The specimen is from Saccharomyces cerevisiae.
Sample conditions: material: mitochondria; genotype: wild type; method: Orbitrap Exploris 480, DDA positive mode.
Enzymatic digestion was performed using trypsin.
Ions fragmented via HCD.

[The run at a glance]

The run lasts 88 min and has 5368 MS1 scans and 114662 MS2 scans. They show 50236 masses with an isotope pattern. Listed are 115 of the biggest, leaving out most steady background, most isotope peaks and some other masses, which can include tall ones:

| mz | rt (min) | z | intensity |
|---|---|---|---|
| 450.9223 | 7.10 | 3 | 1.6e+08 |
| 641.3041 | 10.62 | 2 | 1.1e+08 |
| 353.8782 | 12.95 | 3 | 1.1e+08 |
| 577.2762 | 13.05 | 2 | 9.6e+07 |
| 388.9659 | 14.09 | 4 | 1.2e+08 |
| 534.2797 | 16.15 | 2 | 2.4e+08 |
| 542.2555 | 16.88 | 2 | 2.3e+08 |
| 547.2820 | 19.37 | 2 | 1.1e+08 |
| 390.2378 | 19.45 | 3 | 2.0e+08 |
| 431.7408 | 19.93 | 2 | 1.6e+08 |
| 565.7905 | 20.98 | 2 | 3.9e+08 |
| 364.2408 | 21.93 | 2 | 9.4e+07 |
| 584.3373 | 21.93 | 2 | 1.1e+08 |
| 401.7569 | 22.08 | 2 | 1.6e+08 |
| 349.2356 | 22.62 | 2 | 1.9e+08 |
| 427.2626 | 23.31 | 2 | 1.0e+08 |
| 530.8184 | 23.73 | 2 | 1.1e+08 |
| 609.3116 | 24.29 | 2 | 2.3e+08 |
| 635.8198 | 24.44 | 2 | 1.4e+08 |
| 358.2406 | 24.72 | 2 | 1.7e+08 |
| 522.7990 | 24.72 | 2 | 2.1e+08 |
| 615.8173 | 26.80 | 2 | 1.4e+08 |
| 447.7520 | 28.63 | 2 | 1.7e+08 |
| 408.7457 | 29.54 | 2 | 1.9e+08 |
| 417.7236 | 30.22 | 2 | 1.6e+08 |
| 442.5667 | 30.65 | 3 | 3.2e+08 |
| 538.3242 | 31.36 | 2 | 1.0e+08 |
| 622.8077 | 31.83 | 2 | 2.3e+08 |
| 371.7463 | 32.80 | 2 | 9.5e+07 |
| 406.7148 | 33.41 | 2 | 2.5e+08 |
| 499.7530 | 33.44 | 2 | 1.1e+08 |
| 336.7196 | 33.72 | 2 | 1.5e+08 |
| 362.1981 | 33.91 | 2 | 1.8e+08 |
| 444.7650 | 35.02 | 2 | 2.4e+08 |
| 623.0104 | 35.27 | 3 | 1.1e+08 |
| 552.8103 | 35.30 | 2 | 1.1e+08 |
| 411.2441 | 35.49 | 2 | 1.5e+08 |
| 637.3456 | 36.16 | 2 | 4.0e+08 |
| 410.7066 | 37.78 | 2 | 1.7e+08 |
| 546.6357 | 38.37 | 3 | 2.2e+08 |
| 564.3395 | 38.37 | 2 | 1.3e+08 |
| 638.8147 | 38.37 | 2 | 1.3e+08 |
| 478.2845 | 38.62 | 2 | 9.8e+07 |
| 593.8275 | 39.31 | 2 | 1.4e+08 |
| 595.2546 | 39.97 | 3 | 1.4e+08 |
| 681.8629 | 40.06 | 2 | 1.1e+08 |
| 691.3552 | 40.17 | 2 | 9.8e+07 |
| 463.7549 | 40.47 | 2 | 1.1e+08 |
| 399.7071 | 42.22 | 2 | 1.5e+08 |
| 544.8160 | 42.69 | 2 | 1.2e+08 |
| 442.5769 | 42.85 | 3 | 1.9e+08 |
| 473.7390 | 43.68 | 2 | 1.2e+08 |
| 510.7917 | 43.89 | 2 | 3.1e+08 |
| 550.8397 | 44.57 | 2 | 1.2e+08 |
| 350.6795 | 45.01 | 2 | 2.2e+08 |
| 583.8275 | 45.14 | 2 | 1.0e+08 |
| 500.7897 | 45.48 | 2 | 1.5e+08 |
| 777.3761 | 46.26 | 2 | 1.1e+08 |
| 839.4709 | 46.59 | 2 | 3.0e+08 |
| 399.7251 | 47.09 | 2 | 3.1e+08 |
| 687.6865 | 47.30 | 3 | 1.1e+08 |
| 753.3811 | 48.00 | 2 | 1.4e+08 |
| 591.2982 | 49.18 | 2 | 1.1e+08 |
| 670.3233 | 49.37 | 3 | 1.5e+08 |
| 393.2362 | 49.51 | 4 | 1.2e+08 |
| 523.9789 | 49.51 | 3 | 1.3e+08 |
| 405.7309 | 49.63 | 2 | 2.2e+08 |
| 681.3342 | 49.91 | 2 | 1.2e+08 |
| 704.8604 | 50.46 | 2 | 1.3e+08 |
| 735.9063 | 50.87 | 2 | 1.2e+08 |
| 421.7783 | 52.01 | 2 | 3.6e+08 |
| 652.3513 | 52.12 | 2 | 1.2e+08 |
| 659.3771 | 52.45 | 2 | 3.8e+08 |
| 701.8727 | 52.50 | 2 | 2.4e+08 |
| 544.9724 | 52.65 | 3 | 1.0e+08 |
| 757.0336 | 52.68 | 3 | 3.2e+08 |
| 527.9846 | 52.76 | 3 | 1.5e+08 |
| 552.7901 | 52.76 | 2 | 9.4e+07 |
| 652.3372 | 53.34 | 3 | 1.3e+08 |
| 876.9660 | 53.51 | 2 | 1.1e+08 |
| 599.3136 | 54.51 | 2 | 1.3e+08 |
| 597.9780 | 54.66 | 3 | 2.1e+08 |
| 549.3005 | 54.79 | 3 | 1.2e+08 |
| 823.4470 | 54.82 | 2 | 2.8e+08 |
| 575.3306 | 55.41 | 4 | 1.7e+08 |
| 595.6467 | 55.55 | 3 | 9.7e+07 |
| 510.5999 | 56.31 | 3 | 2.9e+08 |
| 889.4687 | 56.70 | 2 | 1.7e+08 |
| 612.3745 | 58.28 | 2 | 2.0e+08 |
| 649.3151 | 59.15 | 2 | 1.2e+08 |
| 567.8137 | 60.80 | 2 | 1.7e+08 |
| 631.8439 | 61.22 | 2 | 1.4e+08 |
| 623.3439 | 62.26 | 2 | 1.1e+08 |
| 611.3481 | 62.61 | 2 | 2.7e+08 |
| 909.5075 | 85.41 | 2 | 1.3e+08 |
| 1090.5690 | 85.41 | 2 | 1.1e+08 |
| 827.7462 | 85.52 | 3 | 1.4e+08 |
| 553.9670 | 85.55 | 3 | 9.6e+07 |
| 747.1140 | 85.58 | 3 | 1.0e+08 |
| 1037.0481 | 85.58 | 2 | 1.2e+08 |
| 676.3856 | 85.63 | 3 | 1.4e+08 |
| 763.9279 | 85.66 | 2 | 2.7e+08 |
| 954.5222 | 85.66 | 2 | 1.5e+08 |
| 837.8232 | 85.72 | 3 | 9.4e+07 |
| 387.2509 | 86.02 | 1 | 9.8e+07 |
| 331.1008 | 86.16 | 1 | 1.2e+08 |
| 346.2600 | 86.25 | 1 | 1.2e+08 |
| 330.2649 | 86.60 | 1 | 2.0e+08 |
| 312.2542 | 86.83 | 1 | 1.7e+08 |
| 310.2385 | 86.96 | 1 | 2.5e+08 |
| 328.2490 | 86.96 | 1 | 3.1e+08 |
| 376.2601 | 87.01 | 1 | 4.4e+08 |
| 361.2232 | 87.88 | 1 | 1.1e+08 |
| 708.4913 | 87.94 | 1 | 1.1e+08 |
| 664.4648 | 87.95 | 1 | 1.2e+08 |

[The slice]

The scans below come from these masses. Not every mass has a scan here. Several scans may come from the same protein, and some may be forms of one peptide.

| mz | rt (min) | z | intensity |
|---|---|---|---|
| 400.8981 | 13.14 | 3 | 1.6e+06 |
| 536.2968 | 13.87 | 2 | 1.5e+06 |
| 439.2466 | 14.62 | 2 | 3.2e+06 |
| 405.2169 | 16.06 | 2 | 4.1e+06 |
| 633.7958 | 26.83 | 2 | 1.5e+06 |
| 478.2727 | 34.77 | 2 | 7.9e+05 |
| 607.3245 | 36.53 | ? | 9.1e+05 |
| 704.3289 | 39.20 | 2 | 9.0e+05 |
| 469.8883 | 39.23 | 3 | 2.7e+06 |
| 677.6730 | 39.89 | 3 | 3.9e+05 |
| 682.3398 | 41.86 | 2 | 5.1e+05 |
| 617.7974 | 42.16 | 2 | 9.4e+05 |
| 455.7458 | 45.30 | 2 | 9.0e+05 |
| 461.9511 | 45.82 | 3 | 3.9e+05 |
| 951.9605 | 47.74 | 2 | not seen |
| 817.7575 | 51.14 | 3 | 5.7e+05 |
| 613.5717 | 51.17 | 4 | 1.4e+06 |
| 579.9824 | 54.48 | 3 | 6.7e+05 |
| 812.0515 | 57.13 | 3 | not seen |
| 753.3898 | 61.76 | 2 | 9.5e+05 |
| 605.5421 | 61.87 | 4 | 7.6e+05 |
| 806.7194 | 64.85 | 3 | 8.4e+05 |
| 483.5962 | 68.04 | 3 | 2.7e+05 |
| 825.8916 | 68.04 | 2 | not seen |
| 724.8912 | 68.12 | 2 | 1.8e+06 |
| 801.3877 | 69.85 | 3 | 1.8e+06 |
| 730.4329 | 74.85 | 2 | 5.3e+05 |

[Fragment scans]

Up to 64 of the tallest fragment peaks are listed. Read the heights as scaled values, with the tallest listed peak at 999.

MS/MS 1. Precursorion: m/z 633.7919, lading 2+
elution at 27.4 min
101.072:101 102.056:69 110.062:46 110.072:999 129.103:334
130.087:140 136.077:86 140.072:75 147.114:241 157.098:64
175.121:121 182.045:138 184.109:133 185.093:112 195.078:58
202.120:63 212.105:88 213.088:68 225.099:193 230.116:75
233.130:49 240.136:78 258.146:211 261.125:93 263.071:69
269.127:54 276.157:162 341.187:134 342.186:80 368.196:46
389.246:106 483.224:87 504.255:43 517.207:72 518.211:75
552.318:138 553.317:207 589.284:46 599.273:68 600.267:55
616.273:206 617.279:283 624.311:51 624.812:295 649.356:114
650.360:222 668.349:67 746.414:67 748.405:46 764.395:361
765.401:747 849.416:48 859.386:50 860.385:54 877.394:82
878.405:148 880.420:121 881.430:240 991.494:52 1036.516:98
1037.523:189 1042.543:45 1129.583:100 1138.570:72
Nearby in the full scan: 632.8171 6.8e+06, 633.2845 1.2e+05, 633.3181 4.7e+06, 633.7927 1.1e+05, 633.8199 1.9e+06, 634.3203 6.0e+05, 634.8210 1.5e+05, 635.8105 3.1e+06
Potential peptides:
1) DM[+15.9949]SGNPIM[+15.9949]LEK (good)
From: Protoporphyrinogen oxidase (HEM14, P40012)
Assignments: 147.11 y1, 276.16 y2, 389.25 y3, 649.36 y5, 746.41 y6, 263.07 b2, 129.10 y1-H2O, 130.09 y1-NH3, 258.15 y2-H2O, 102.06 immonium E

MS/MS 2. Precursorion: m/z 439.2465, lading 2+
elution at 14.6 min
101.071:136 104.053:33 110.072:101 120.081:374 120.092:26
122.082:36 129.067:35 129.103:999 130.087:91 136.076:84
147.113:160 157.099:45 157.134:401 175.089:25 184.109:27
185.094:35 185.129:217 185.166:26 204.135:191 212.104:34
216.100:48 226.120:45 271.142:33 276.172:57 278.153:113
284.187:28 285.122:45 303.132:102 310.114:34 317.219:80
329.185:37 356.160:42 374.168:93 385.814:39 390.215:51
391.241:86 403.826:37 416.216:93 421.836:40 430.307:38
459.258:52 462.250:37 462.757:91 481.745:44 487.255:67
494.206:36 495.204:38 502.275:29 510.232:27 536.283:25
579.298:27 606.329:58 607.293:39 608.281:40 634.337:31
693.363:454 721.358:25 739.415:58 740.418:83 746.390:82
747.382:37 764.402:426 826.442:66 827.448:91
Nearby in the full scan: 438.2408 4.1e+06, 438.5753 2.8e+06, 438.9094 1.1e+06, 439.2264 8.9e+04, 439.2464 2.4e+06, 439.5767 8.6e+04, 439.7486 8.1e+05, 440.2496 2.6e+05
Potential peptides:
1) IASSQIMK (firm)
From: Large ribosomal subunit protein bL19m (IMG1, P25626)
Assignments: 147.11 y1, 278.15 y2, 391.24 y3, 606.33 y5, 693.36 y6, 764.40 y7, 185.13 b2, 487.26 b5, 129.10 y1-H2O, 130.09 y1-NH3, 502.28 y4-NH3, 746.39 y7-H2O, 747.38 y7-NH3, 157.13 a2, 459.26 a5, 285.12 internal SSQ-H2O, 303.13 internal SSQ, 329.19 internal SQI, 374.17 internal ASSQ, 416.22 internal SSQI, 101.07 immonium Q, 104.05 immonium M

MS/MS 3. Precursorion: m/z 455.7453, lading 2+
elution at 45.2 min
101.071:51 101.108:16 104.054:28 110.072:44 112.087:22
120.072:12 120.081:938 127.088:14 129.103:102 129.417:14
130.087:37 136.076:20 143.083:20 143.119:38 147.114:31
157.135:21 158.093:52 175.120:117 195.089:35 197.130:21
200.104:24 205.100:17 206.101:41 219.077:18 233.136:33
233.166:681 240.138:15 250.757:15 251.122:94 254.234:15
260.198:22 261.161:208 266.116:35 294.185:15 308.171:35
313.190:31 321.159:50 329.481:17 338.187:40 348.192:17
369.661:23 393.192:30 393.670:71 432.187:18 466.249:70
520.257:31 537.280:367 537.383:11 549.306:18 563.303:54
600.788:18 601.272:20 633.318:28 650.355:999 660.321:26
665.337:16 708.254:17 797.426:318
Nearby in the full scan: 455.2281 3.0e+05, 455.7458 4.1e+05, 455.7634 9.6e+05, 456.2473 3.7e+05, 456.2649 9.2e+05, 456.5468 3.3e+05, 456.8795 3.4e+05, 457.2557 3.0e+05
Potential peptides: not identified

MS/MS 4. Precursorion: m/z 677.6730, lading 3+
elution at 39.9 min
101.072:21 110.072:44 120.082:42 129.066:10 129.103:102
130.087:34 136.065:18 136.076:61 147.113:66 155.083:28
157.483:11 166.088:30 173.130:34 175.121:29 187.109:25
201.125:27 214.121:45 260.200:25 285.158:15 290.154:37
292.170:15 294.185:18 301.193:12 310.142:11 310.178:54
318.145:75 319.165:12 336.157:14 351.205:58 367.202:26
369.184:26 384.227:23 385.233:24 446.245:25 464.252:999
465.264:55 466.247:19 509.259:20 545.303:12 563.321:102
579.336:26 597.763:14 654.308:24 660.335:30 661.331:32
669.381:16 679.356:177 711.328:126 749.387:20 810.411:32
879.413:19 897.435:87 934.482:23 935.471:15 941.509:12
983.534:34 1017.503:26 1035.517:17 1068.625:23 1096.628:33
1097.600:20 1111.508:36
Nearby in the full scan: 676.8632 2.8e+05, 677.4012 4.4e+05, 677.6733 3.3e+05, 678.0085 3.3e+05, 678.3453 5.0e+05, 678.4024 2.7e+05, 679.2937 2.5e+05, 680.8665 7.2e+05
Potential peptides:
1) KLQESYGQTVSVGGMGFSR (good)
From: Protoporphyrinogen oxidase (HEM14, P40012)
Assignments: 175.12 y1, 466.25 y4, 654.31 y6, 711.33 y7, 810.41 y8, 897.44 y9, 749.39 b6, 934.48 b8, 1035.52 b9, 879.41 y9-H2O, 1017.50 b9-H2O, 509.26 b9-H2O^2, 101.07 immonium Q, 120.08 immonium F, 136.08 immonium Y

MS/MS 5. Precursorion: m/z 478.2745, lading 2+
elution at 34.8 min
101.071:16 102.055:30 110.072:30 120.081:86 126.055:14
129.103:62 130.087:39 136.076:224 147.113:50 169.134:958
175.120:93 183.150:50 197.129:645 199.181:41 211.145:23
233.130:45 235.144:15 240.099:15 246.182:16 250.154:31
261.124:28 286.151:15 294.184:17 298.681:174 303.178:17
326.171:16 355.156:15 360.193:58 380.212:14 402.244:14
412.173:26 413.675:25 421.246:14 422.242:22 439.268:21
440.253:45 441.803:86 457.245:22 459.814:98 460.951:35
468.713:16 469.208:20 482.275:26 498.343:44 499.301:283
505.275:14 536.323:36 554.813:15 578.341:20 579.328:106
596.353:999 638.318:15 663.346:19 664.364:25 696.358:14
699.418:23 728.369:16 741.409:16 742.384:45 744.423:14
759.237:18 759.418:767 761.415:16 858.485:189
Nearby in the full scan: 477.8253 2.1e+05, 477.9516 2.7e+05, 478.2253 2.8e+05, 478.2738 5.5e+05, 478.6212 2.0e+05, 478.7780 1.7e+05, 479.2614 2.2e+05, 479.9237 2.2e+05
Potential peptides:
1) PVYPPVQR (firm)
From: Large ribosomal subunit protein bL19m (IMG1, P25626)
Assignments: 175.12 y1, 303.18 y2, 402.24 y3, 499.30 y4, 250.15 y4^2, 596.35 y5, 298.68 y5^2, 759.42 y6, 380.21 y6^2, 858.49 y7, 197.13 b2, 360.19 b3, 457.25 b4, 286.15 y2-NH3, 482.28 y4-NH3, 579.33 y5-NH3, 742.38 y6-NH3, 169.13 a2, 233.13 internal YP-CO, 261.12 internal YP, 294.18 internal PPV, 422.24 internal PPVQ, 101.07 immonium Q, 136.08 immonium Y

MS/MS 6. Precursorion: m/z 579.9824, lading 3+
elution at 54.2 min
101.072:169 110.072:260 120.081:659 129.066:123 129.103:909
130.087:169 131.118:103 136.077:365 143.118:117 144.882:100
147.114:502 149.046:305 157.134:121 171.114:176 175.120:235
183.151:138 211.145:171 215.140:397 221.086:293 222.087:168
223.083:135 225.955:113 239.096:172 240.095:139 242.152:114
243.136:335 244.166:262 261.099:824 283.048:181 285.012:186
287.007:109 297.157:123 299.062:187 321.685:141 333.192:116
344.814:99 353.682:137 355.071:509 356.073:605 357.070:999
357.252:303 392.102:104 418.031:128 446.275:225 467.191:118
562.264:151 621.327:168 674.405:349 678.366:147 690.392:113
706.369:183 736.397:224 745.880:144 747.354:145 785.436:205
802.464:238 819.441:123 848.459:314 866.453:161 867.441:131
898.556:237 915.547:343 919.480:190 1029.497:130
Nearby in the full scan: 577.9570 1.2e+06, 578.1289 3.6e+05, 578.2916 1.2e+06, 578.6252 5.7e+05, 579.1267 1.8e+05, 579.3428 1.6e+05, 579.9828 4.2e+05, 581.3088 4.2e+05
Potential peptides:
1) KYPM[+15.9949]LGLAGGLETFPK (good)
From: Protoporphyrinogen oxidase (HEM14, P40012)
Assignments: 147.11 y1, 244.17 y2, 621.33 y5, 848.46 y8, 919.48 y9, 706.37 b6, 353.68 b6^2, 819.44 b7, 129.10 y1-H2O, 130.09 y1-NH3, 678.37 a6, 120.08 immonium F, 136.08 immonium Y

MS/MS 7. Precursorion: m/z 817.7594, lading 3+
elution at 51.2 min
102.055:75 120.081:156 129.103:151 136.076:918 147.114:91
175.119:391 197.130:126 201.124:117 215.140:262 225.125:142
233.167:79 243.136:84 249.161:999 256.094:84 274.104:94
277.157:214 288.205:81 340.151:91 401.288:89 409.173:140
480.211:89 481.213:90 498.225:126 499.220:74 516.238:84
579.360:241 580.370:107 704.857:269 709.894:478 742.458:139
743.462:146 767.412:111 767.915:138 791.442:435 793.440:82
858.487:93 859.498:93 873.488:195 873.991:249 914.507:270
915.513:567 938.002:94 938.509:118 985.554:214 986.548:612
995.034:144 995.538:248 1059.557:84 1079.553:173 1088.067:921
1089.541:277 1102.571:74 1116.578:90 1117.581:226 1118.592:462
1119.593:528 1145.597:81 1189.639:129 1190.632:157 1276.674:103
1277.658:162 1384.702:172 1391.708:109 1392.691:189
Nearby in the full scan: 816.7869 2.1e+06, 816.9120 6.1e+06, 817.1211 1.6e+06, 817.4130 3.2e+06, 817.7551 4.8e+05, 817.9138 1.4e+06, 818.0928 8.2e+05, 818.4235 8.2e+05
Potential peptides:
1) YIGENELVDGISVRDPDYLKR (firm)
From: MICOS subunit MIC26 (MIC26, P50087)
Assignments: 175.12 y1, 579.36 y4, 791.44 y6, 709.89 y12^2, 767.41 y13^2, 873.49 y15^2, 938.00 y16^2, 995.03 y17^2, 1059.56 y18^2, 1088.07 y19^2, 277.16 b2, 1079.55 y19-NH3^2, 249.16 a2, 102.06 immonium E, 136.08 immonium Y, 767.92 y13^2 13C, 873.99 y15^2 13C, 938.51 y16^2 13C, 995.54 y17^2 13C

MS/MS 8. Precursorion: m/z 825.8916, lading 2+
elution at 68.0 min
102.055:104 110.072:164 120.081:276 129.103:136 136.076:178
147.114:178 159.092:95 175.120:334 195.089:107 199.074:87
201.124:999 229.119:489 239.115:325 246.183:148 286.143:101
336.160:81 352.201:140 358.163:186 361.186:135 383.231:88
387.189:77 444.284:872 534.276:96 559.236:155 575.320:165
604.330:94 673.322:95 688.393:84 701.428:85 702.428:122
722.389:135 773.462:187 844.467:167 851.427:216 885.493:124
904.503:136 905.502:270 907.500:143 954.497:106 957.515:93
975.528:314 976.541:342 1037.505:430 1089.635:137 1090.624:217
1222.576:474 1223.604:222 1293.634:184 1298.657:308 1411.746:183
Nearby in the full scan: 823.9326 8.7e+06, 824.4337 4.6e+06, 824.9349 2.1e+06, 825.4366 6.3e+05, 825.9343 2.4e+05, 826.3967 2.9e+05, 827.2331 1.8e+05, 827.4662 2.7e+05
Potential peptides:
1) DLEAGQWEFTIADR (firm)
From: Protoporphyrinogen oxidase (HEM14, P40012)
Assignments: 175.12 y1, 361.19 y3, 575.32 y5, 722.39 y6, 851.43 y7, 1037.51 y8, 1222.58 y10, 1293.63 y11, 229.12 b2, 358.16 b3, 201.12 a2, 102.06 immonium E, 120.08 immonium F, 159.09 immonium W

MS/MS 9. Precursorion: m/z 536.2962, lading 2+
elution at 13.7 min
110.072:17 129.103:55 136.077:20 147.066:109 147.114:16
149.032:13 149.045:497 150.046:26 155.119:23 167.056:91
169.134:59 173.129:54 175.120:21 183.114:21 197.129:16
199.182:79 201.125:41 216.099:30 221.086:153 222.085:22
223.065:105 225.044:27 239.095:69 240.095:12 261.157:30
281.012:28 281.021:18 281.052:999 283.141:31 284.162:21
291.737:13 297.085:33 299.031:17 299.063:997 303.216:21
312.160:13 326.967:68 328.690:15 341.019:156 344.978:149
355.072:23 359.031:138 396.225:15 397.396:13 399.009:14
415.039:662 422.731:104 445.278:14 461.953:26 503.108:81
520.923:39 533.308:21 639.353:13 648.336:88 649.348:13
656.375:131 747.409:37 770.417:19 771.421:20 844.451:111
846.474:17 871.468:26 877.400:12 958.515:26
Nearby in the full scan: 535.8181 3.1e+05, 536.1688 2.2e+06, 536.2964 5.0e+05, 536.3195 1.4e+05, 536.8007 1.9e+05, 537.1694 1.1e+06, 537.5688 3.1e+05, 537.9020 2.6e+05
Potential peptides:
1) LSTNPNALNK (good)
From: Protoporphyrinogen oxidase (HEM14, P40012)
Assignments: 147.11 y1, 261.16 y2, 445.28 y4, 656.38 y6, 328.69 y6^2, 770.42 y7, 871.47 y8, 201.13 b2, 129.10 y1-H2O, 639.35 y6-NH3, 183.11 b2-H2O, 284.16 b3-H2O, 173.13 a2

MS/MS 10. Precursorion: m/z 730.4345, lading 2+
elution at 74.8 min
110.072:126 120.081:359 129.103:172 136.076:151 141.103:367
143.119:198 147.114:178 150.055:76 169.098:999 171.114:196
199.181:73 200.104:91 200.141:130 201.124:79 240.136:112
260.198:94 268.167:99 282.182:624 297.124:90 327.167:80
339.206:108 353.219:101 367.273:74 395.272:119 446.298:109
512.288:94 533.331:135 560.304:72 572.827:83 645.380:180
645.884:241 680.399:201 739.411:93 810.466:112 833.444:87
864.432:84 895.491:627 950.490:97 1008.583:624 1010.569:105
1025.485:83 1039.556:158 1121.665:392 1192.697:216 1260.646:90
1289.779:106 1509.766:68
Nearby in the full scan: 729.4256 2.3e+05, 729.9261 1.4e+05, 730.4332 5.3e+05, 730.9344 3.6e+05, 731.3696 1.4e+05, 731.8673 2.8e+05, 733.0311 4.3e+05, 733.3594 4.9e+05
Potential peptides:
1) VAPAILSQFSSVIK (firm)
From: Amino-acid acetyltransferase, mitochondrial (ARG2, P40360)
Assignments: 147.11 y1, 260.20 y2, 446.30 y4, 533.33 y5, 680.40 y6, 895.49 y8, 1008.58 y9, 1121.67 y10, 1192.70 y11, 645.38 y12^2, 171.11 b2, 268.17 b3, 339.21 b4, 129.10 y1-H2O, 143.12 a2, 141.10 internal AP-CO, 169.10 internal AP, 201.12 internal LS, 240.14 internal APA, 282.18 internal PAI, 353.22 internal APAI, 120.08 immonium F, 645.88 y12^2 13C

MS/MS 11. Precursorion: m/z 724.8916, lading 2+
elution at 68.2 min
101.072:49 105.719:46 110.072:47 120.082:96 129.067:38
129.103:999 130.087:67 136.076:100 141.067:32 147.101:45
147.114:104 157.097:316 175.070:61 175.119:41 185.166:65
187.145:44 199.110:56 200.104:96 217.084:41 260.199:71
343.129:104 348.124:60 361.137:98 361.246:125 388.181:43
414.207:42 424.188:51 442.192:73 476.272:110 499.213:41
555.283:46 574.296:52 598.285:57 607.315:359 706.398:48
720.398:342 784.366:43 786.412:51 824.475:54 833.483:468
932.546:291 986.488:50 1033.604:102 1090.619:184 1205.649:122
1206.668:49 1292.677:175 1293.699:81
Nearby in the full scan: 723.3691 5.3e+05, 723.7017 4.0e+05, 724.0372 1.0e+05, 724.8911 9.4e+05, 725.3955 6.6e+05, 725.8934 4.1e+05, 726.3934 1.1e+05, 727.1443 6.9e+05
Potential peptides:
1) GVSDGTVLIMDTLK (firm)
From: Protoporphyrinogen oxidase (HEM14, P40012)
Assignments: 147.11 y1, 260.20 y2, 361.25 y3, 476.27 y4, 607.32 y5, 720.40 y6, 833.48 y7, 932.55 y8, 1033.60 y9, 1090.62 y10, 1205.65 y11, 1292.68 y12, 157.10 b2, 130.09 y1-NH3, 499.21 b6-H2O, 598.29 b7-H2O, 129.10 a2, 217.08 internal DT, 348.12 internal MDT, 361.14 internal SDGT

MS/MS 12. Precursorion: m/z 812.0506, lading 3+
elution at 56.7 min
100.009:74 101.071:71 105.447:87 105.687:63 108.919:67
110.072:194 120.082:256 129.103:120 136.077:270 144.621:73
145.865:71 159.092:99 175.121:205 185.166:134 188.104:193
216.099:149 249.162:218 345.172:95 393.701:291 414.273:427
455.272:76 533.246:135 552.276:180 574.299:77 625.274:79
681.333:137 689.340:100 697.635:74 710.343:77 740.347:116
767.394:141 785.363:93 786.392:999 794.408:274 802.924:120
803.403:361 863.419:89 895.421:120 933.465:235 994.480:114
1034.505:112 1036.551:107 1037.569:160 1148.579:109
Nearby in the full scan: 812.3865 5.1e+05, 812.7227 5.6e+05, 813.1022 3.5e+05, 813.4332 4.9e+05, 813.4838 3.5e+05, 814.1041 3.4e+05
Potential peptides:
1) NTM[+15.9949]GLIHNLEM[+15.9949]NTFPHFTER (good)
From: MICOS subunit MIC26 (MIC26, P50087)
Assignments: 175.12 y1, 552.28 y4, 689.34 y5, 345.17 y5^2, 786.39 y6, 393.70 y6^2, 933.47 y7, 1034.51 y8, 216.10 b2, 533.25 b5, 188.10 a2, 110.07 immonium H, 120.08 immonium F

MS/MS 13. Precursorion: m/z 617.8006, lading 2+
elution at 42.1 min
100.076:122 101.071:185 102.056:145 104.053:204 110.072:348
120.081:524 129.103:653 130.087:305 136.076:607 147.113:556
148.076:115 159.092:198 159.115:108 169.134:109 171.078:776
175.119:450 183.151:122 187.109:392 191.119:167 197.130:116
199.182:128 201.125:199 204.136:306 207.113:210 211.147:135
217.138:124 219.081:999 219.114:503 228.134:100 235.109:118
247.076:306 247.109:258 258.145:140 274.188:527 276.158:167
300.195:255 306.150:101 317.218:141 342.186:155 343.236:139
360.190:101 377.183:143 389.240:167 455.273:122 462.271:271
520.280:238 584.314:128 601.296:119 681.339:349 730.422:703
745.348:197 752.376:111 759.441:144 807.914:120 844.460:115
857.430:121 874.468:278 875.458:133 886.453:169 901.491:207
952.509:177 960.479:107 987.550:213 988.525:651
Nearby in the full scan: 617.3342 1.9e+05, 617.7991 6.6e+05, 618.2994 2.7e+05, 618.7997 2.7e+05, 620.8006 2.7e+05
Compared with scan 1, this peptide measures about 31.98 Da lighter. The peaks in common include that scan's y1, y2 and y3.
Potential peptides:
1) DMSGNPIMLEK (good)
From: Protoporphyrinogen oxidase (HEM14, P40012)
Assignments: 147.11 y1, 276.16 y2, 389.24 y3, 520.28 y4, 730.42 y6, 844.46 y7, 901.49 y8, 988.53 y9, 247.08 b2, 129.10 y1-H2O, 130.09 y1-NH3, 258.15 y2-H2O, 219.08 a2, 342.19 internal PIM, 455.27 internal PIML, 584.31 internal PIMLE, 102.06 immonium E, 104.05 immonium M

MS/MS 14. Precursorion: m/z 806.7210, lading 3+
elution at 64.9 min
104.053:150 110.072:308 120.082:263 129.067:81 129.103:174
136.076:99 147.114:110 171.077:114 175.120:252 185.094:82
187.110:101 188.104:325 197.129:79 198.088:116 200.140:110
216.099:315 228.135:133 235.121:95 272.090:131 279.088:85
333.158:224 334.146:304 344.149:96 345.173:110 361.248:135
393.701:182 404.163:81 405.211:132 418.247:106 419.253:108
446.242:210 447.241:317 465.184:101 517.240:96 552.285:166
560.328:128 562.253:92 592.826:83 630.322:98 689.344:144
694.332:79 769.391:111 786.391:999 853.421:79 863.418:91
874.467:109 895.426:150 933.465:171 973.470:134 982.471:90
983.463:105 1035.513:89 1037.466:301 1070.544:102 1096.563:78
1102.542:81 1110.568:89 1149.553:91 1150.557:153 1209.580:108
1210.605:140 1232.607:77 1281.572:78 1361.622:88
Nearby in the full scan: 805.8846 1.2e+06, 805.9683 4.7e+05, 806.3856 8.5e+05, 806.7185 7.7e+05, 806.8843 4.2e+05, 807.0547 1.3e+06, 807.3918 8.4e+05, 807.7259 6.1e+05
Compared with scan 12, this peptide measures about 15.99 Da lighter. Shared peaks include scan 12's b2, y1, y4, y5, y5^2, y6, y6^2 and y7.
Potential peptides:
1) NTMGLIHNLEM[+15.9949]NTFPHFTER (firm)
From: MICOS subunit MIC26 (MIC26, P50087)
Assignments: 175.12 y1, 405.21 y3, 552.29 y4, 689.34 y5, 345.17 y5^2, 786.39 y6, 393.70 y6^2, 933.47 y7, 216.10 b2, 404.16 b4, 517.24 b5, 630.32 b6, 198.09 b2-H2O, 863.42 b8-H2O, 188.10 a2, 1209.58 parent^2, 200.14 internal NL-CO, 228.14 internal NL, 235.12 internal PH, 104.05 immonium M, 110.07 immonium H, 120.08 immonium F

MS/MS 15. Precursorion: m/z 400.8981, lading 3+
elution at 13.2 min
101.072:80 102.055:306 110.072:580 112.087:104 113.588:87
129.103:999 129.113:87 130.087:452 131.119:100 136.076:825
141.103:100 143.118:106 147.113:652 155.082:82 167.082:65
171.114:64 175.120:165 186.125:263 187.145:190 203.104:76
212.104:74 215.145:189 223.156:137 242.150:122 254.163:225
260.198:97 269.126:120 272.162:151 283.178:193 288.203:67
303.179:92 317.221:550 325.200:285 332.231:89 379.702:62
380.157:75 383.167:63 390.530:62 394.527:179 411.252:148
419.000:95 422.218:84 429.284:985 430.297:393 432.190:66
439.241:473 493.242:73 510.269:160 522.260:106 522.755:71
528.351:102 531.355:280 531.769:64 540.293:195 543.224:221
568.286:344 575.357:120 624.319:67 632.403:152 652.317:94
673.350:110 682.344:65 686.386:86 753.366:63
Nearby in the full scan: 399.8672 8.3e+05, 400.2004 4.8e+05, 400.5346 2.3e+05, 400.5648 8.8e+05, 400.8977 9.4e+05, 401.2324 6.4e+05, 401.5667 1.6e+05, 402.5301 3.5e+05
Potential peptides:
1) RPANETTIGLK with an M+1 precursor (firm)
From: Protoporphyrinogen oxidase (HEM14, P40012)
Assignments: 147.11 y1, 260.20 y2, 317.22 y3, 430.30 y4, 531.36 y5, 632.40 y6, 254.16 b2, 325.20 b3, 439.24 b4, 568.29 b5, 129.10 y1-H2O, 130.09 y1-NH3, 422.22 b4-NH3, 652.32 b6-NH3, 753.37 b7-NH3, 129.11 a1, 540.29 a5, 272.16 internal TIG, 102.06 immonium E, 112.09 immonium R-NH3

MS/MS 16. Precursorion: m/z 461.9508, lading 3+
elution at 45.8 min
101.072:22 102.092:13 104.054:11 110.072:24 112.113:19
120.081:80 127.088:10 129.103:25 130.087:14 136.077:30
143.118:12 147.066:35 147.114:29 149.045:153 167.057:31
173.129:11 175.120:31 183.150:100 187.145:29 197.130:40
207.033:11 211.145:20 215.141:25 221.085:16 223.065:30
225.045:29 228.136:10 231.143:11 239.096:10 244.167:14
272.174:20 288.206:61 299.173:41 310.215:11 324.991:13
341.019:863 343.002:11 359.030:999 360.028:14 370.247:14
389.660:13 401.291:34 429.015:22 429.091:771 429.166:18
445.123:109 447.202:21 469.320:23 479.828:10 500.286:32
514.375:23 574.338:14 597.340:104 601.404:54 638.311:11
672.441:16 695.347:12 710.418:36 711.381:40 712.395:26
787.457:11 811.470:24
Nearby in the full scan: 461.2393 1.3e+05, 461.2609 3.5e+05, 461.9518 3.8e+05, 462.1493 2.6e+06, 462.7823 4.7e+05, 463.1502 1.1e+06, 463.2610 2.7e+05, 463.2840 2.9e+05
Potential peptides:
1) KQLVQDASLLLR (good)
From: Large ribosomal subunit protein bL19m (IMG1, P25626)
Assignments: 175.12 y1, 288.21 y2, 401.29 y3, 514.38 y4, 601.40 y5, 672.44 y6, 787.46 y7, 370.25 b3, 469.32 b4, 712.40 b6, 101.07 immonium Q
Likely interfering peptide: ITLPPDLR [z=2] - 215.14 b2, 500.29 y4, 597.34 y5, 710.42 y6, 811.47 y7

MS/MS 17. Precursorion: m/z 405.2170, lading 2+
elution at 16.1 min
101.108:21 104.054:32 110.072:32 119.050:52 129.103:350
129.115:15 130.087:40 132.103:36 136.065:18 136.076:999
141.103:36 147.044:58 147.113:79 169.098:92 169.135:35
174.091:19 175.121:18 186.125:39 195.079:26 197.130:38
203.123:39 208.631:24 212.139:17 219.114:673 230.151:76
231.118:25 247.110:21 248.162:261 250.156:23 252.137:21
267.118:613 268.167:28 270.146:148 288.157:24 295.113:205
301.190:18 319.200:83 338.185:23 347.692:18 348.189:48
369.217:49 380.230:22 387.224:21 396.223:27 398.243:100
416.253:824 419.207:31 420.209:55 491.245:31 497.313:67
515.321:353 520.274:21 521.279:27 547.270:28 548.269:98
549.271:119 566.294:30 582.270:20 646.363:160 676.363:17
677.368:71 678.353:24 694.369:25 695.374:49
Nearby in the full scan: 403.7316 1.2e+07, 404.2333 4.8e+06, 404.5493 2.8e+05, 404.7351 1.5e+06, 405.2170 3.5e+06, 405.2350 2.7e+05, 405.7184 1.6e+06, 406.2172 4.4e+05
Potential peptides:
1) YMVPATK (firm)
From: Large ribosomal subunit protein bL19m (IMG1, P25626)
Assignments: 147.11 y1, 248.16 y2, 319.20 y3, 416.25 y4, 208.63 y4^2, 515.32 y5, 646.36 y6, 295.11 b2, 129.10 y1-H2O, 130.09 y1-NH3, 230.15 y2-H2O, 301.19 y3-H2O, 398.24 y4-H2O, 497.31 y5-H2O, 267.12 a2, 141.10 internal PA-CO, 169.10 internal PA, 169.14 internal VP-CO, 197.13 internal VP, 203.12 internal MV-CO, 231.12 internal MV, 252.14 internal PAT-H2O, 268.17 internal VPA, 270.15 internal PAT, 369.22 internal VPAT, 101.11 immonium K, 104.05 immonium M, 136.08 immonium Y

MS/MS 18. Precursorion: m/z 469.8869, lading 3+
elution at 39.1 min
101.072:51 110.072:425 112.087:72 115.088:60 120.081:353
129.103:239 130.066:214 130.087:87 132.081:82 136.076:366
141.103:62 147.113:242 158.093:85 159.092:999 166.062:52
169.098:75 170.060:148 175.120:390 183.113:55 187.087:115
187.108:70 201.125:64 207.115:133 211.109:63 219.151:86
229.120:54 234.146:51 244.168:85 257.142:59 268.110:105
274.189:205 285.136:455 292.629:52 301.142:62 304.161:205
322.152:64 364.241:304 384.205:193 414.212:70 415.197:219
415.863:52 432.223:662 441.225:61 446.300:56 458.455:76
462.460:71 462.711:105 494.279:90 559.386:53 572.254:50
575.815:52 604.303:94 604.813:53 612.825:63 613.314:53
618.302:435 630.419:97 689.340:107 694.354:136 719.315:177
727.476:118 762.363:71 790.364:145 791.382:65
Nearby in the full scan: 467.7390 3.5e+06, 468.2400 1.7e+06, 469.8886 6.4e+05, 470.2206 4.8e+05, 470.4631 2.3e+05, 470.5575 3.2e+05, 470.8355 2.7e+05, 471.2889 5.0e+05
Potential peptides:
1) FHVGYDAWQER (firm)
From: Protoporphyrinogen oxidase (HEM14, P40012)
Assignments: 175.12 y1, 304.16 y2, 432.22 y3, 618.30 y4, 689.34 y5, 285.14 b2, 384.21 b3, 441.23 b4, 719.32 b6, 790.36 b7, 158.09 y1-NH3, 414.21 y3-H2O, 415.20 y3-NH3, 301.14 y4-NH3^2, 257.14 a2, 762.36 a7, 101.07 immonium Q, 110.07 immonium H, 112.09 immonium R-NH3, 120.08 immonium F, 136.08 immonium Y, 159.09 immonium W

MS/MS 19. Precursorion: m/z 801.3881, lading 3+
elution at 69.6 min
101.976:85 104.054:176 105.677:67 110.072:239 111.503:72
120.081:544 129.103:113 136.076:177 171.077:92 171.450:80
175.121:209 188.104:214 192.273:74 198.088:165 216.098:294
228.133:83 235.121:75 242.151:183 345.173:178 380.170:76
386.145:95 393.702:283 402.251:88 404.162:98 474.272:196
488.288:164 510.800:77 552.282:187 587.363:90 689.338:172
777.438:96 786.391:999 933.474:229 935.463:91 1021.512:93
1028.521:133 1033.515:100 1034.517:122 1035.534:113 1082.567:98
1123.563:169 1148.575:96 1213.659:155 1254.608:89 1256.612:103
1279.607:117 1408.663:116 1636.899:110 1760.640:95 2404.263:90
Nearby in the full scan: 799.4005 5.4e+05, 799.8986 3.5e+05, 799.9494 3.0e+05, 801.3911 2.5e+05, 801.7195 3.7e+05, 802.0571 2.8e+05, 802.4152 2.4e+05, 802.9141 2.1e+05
Compared with scan 14, the neutral mass is about 16.00 Da lighter. Recurring here: scan 14's b4, y1, y4, y5, y5^2, y6, y6^2 and y7.
Potential peptides:
1) NTMGLIHNLEMNTFPHFTER (firm)
From: MICOS subunit MIC26 (MIC26, P50087)
Assignments: 175.12 y1, 552.28 y4, 689.34 y5, 345.17 y5^2, 786.39 y6, 393.70 y6^2, 933.47 y7, 1034.52 y8, 1148.58 y9, 1279.61 y10, 1408.66 y11, 1028.52 y17^2, 216.10 b2, 404.16 b4, 1123.56 b10, 1254.61 b11, 198.09 b2-H2O, 386.15 b4-H2O, 188.10 a2, 235.12 internal PH, 104.05 immonium M, 110.07 immonium H, 120.08 immonium F

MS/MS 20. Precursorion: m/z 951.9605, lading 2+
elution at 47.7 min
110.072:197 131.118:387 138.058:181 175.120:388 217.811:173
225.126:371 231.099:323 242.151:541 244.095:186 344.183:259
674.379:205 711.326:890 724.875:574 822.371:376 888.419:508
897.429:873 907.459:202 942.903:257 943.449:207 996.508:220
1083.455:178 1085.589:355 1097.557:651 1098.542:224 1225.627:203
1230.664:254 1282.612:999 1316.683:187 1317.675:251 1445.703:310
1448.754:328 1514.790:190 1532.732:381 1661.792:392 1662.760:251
Compared with scan 4, the neutral mass is about 128.09 Da lighter. Shared peaks include scan 4's y1, y7 and y9.
Potential peptides:
1) LQESYGQTVSVGGMGFSR (firm)
From: Protoporphyrinogen oxidase (HEM14, P40012)
Assignments: 175.12 y1, 711.33 y7, 897.43 y9, 996.51 y10, 1097.56 y11, 1225.63 y12, 1282.61 y13, 1445.70 y14, 1532.73 y15, 1661.79 y16, 242.15 b2, 822.37 y16-H2O^2, 225.13 b2-NH3, 943.45 parent-NH3^2

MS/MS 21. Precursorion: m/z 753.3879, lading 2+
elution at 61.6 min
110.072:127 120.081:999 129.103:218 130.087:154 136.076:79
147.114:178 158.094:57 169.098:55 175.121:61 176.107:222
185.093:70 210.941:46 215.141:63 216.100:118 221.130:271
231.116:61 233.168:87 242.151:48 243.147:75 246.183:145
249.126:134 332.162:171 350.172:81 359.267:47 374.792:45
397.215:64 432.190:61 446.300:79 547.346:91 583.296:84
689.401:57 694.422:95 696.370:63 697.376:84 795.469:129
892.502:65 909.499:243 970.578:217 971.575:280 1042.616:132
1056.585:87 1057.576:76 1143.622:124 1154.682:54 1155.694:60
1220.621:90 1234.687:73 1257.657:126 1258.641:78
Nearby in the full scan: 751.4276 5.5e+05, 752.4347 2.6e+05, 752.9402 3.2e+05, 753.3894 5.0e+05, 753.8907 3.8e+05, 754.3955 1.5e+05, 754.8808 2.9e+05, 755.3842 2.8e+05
Potential peptides:
1) FTNSFNTFTSIVK (firm)
From: Mitochondrial glycine transporter (HEM25, Q07534) (or a close relative)
Assignments: 147.11 y1, 246.18 y2, 359.27 y3, 446.30 y4, 547.35 y5, 694.42 y6, 795.47 y7, 909.50 y8, 1056.59 y9, 1143.62 y10, 1257.66 y11, 249.13 b2, 129.10 y1-H2O, 130.09 y1-NH3, 231.12 b2-H2O, 432.19 b4-H2O, 221.13 a2, 216.10 internal TN, 332.16 internal TFT-H2O, 350.17 internal TFT, 120.08 immonium F

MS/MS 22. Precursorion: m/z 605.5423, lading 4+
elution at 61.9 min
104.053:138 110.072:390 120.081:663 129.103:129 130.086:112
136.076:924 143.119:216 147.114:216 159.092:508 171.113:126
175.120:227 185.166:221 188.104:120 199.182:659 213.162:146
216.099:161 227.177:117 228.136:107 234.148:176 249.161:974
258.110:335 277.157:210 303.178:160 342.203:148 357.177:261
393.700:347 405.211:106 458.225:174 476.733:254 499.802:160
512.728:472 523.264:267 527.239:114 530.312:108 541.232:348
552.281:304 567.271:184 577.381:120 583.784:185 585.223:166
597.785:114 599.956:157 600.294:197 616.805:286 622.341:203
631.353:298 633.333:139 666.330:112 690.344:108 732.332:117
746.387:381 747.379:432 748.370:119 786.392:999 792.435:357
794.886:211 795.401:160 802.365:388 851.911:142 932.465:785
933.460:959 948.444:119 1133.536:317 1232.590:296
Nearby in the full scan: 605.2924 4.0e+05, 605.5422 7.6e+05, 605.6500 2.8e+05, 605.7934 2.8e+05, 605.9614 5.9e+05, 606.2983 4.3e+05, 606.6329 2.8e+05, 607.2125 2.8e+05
Potential peptides:
1) NTMGLIHNLEM[+15.9949]NTFPHFTER with an M+1 precursor (tentative)
2) NTM[+15.9949]GLIHNLEMNTFPHFTER with an M+1 precursor (speculative)
Same sequence; the site is what is uncertain.
From: MICOS subunit MIC26 (MIC26, P50087)
Assignments, assuming the first: 175.12 y1, 405.21 y3, 552.28 y4, 786.39 y6, 393.70 y6^2, 933.46 y7, 216.10 b2, 458.23 y7-H2O^2, 188.10 a2, 357.18 internal NLE, 104.05 immonium M, 110.07 immonium H, 120.08 immonium F

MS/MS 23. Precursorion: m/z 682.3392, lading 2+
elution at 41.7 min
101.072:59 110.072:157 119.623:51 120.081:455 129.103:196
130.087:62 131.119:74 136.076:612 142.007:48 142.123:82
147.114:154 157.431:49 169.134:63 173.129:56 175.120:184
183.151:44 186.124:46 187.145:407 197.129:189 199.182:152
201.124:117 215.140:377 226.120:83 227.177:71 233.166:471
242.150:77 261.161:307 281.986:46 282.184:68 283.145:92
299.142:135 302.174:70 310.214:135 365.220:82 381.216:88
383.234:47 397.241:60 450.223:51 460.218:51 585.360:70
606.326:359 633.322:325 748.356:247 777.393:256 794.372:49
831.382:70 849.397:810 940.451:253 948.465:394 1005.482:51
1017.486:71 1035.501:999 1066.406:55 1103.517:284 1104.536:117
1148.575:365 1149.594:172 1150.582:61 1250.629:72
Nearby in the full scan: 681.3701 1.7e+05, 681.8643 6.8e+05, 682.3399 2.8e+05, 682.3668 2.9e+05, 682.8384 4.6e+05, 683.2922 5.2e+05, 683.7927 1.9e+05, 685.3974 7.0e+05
Potential peptides:
1) LFYYGNPQYAK (firm)
From: Amino-acid acetyltransferase, mitochondrial (ARG2, P40360)
Assignments: 147.11 y1, 381.22 y3, 606.33 y5, 777.39 y7, 940.45 y8, 1103.52 y9, 261.16 b2, 129.10 y1-H2O, 130.09 y1-NH3, 201.12 y2-NH3, 233.17 a2, 101.07 immonium Q, 120.08 immonium F, 136.08 immonium Y
Likely interfering peptide: LTISVTDTEVER [z=2] - 175.12 y1, 215.14 b2, 633.32 y5, 748.36 y6, 849.40 y7, 948.47 y8, 1035.50 y9

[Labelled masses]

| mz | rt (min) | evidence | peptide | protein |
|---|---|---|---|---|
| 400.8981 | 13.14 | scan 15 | RPANETTIGLK with an M+1 precursor | HEM14 |
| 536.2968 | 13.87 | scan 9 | LSTNPNALNK | HEM14 |
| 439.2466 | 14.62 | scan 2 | IASSQIMK | IMG1 |
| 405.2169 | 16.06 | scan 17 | YMVPATK | IMG1 |
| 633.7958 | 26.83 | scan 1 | DM[+15.9949]SGNPIM[+15.9949]LEK | HEM14 |
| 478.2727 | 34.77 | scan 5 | PVYPPVQR | IMG1 |
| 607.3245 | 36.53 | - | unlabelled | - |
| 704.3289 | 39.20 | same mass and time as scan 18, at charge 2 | FHVGYDAWQER | HEM14 |
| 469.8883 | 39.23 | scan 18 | FHVGYDAWQER | HEM14 |
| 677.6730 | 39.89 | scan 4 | KLQESYGQTVSVGGMGFSR | HEM14 |
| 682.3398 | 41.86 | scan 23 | LFYYGNPQYAK | ARG2 |
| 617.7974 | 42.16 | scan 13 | DMSGNPIMLEK | HEM14 |
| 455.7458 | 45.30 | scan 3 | unlabelled | - |
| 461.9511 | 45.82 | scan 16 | KQLVQDASLLLR | IMG1 |
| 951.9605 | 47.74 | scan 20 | LQESYGQTVSVGGMGFSR | HEM14 |
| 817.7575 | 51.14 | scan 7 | YIGENELVDGISVRDPDYLKR | MIC26 |
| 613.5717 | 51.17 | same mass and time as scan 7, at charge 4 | YIGENELVDGISVRDPDYLKR | MIC26 |
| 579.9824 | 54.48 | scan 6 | KYPM[+15.9949]LGLAGGLETFPK | HEM14 |
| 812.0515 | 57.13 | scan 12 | NTM[+15.9949]GLIHNLEM[+15.9949]NTFPHFTER | MIC26 |
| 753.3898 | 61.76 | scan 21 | FTNSFNTFTSIVK | HEM25 (or a close relative) |
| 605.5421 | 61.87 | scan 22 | NTMGLIHNLEM[+15.9949]NTFPHFTER with an M+1 precursor (site uncertain) | MIC26 |
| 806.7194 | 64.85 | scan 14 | NTMGLIHNLEM[+15.9949]NTFPHFTER | MIC26 |
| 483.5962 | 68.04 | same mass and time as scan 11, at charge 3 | GVSDGTVLIMDTLK | HEM14 |
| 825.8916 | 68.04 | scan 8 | DLEAGQWEFTIADR | HEM14 |
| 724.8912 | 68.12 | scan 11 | GVSDGTVLIMDTLK | HEM14 |
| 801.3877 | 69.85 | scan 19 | NTMGLIHNLEMNTFPHFTER | MIC26 |
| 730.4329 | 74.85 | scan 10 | VAPAILSQFSSVIK | ARG2 |

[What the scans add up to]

- Scans 1, 4, 6, 8, 9, 11, 13, 15, 18 and 20: 9 peptides of Protoporphyrinogen oxidase (HEM14, P40012). These scans cover residues 59-69, 76-89, 265-280, 306-316, 415-424, 469-482, 487-497 and 501-519 of its 539 residues.
- Scans 2, 5, 16 and 17: 4 peptides of Large ribosomal subunit protein bL19m (IMG1, P25626). These scans cover residues 16-22, 27-42 and 100-111 of its 169 residues.
- Scans 7, 12, 14, 19 and 22: 2 peptides of MICOS subunit MIC26 (MIC26, P50087). These scans cover residues 51-71 and 168-187 of its 233 residues.
- Scans 10 and 23: 2 peptides of Amino-acid acetyltransferase, mitochondrial (ARG2, P40360). These scans cover residues 63-76 and 534-544 of its 574 residues.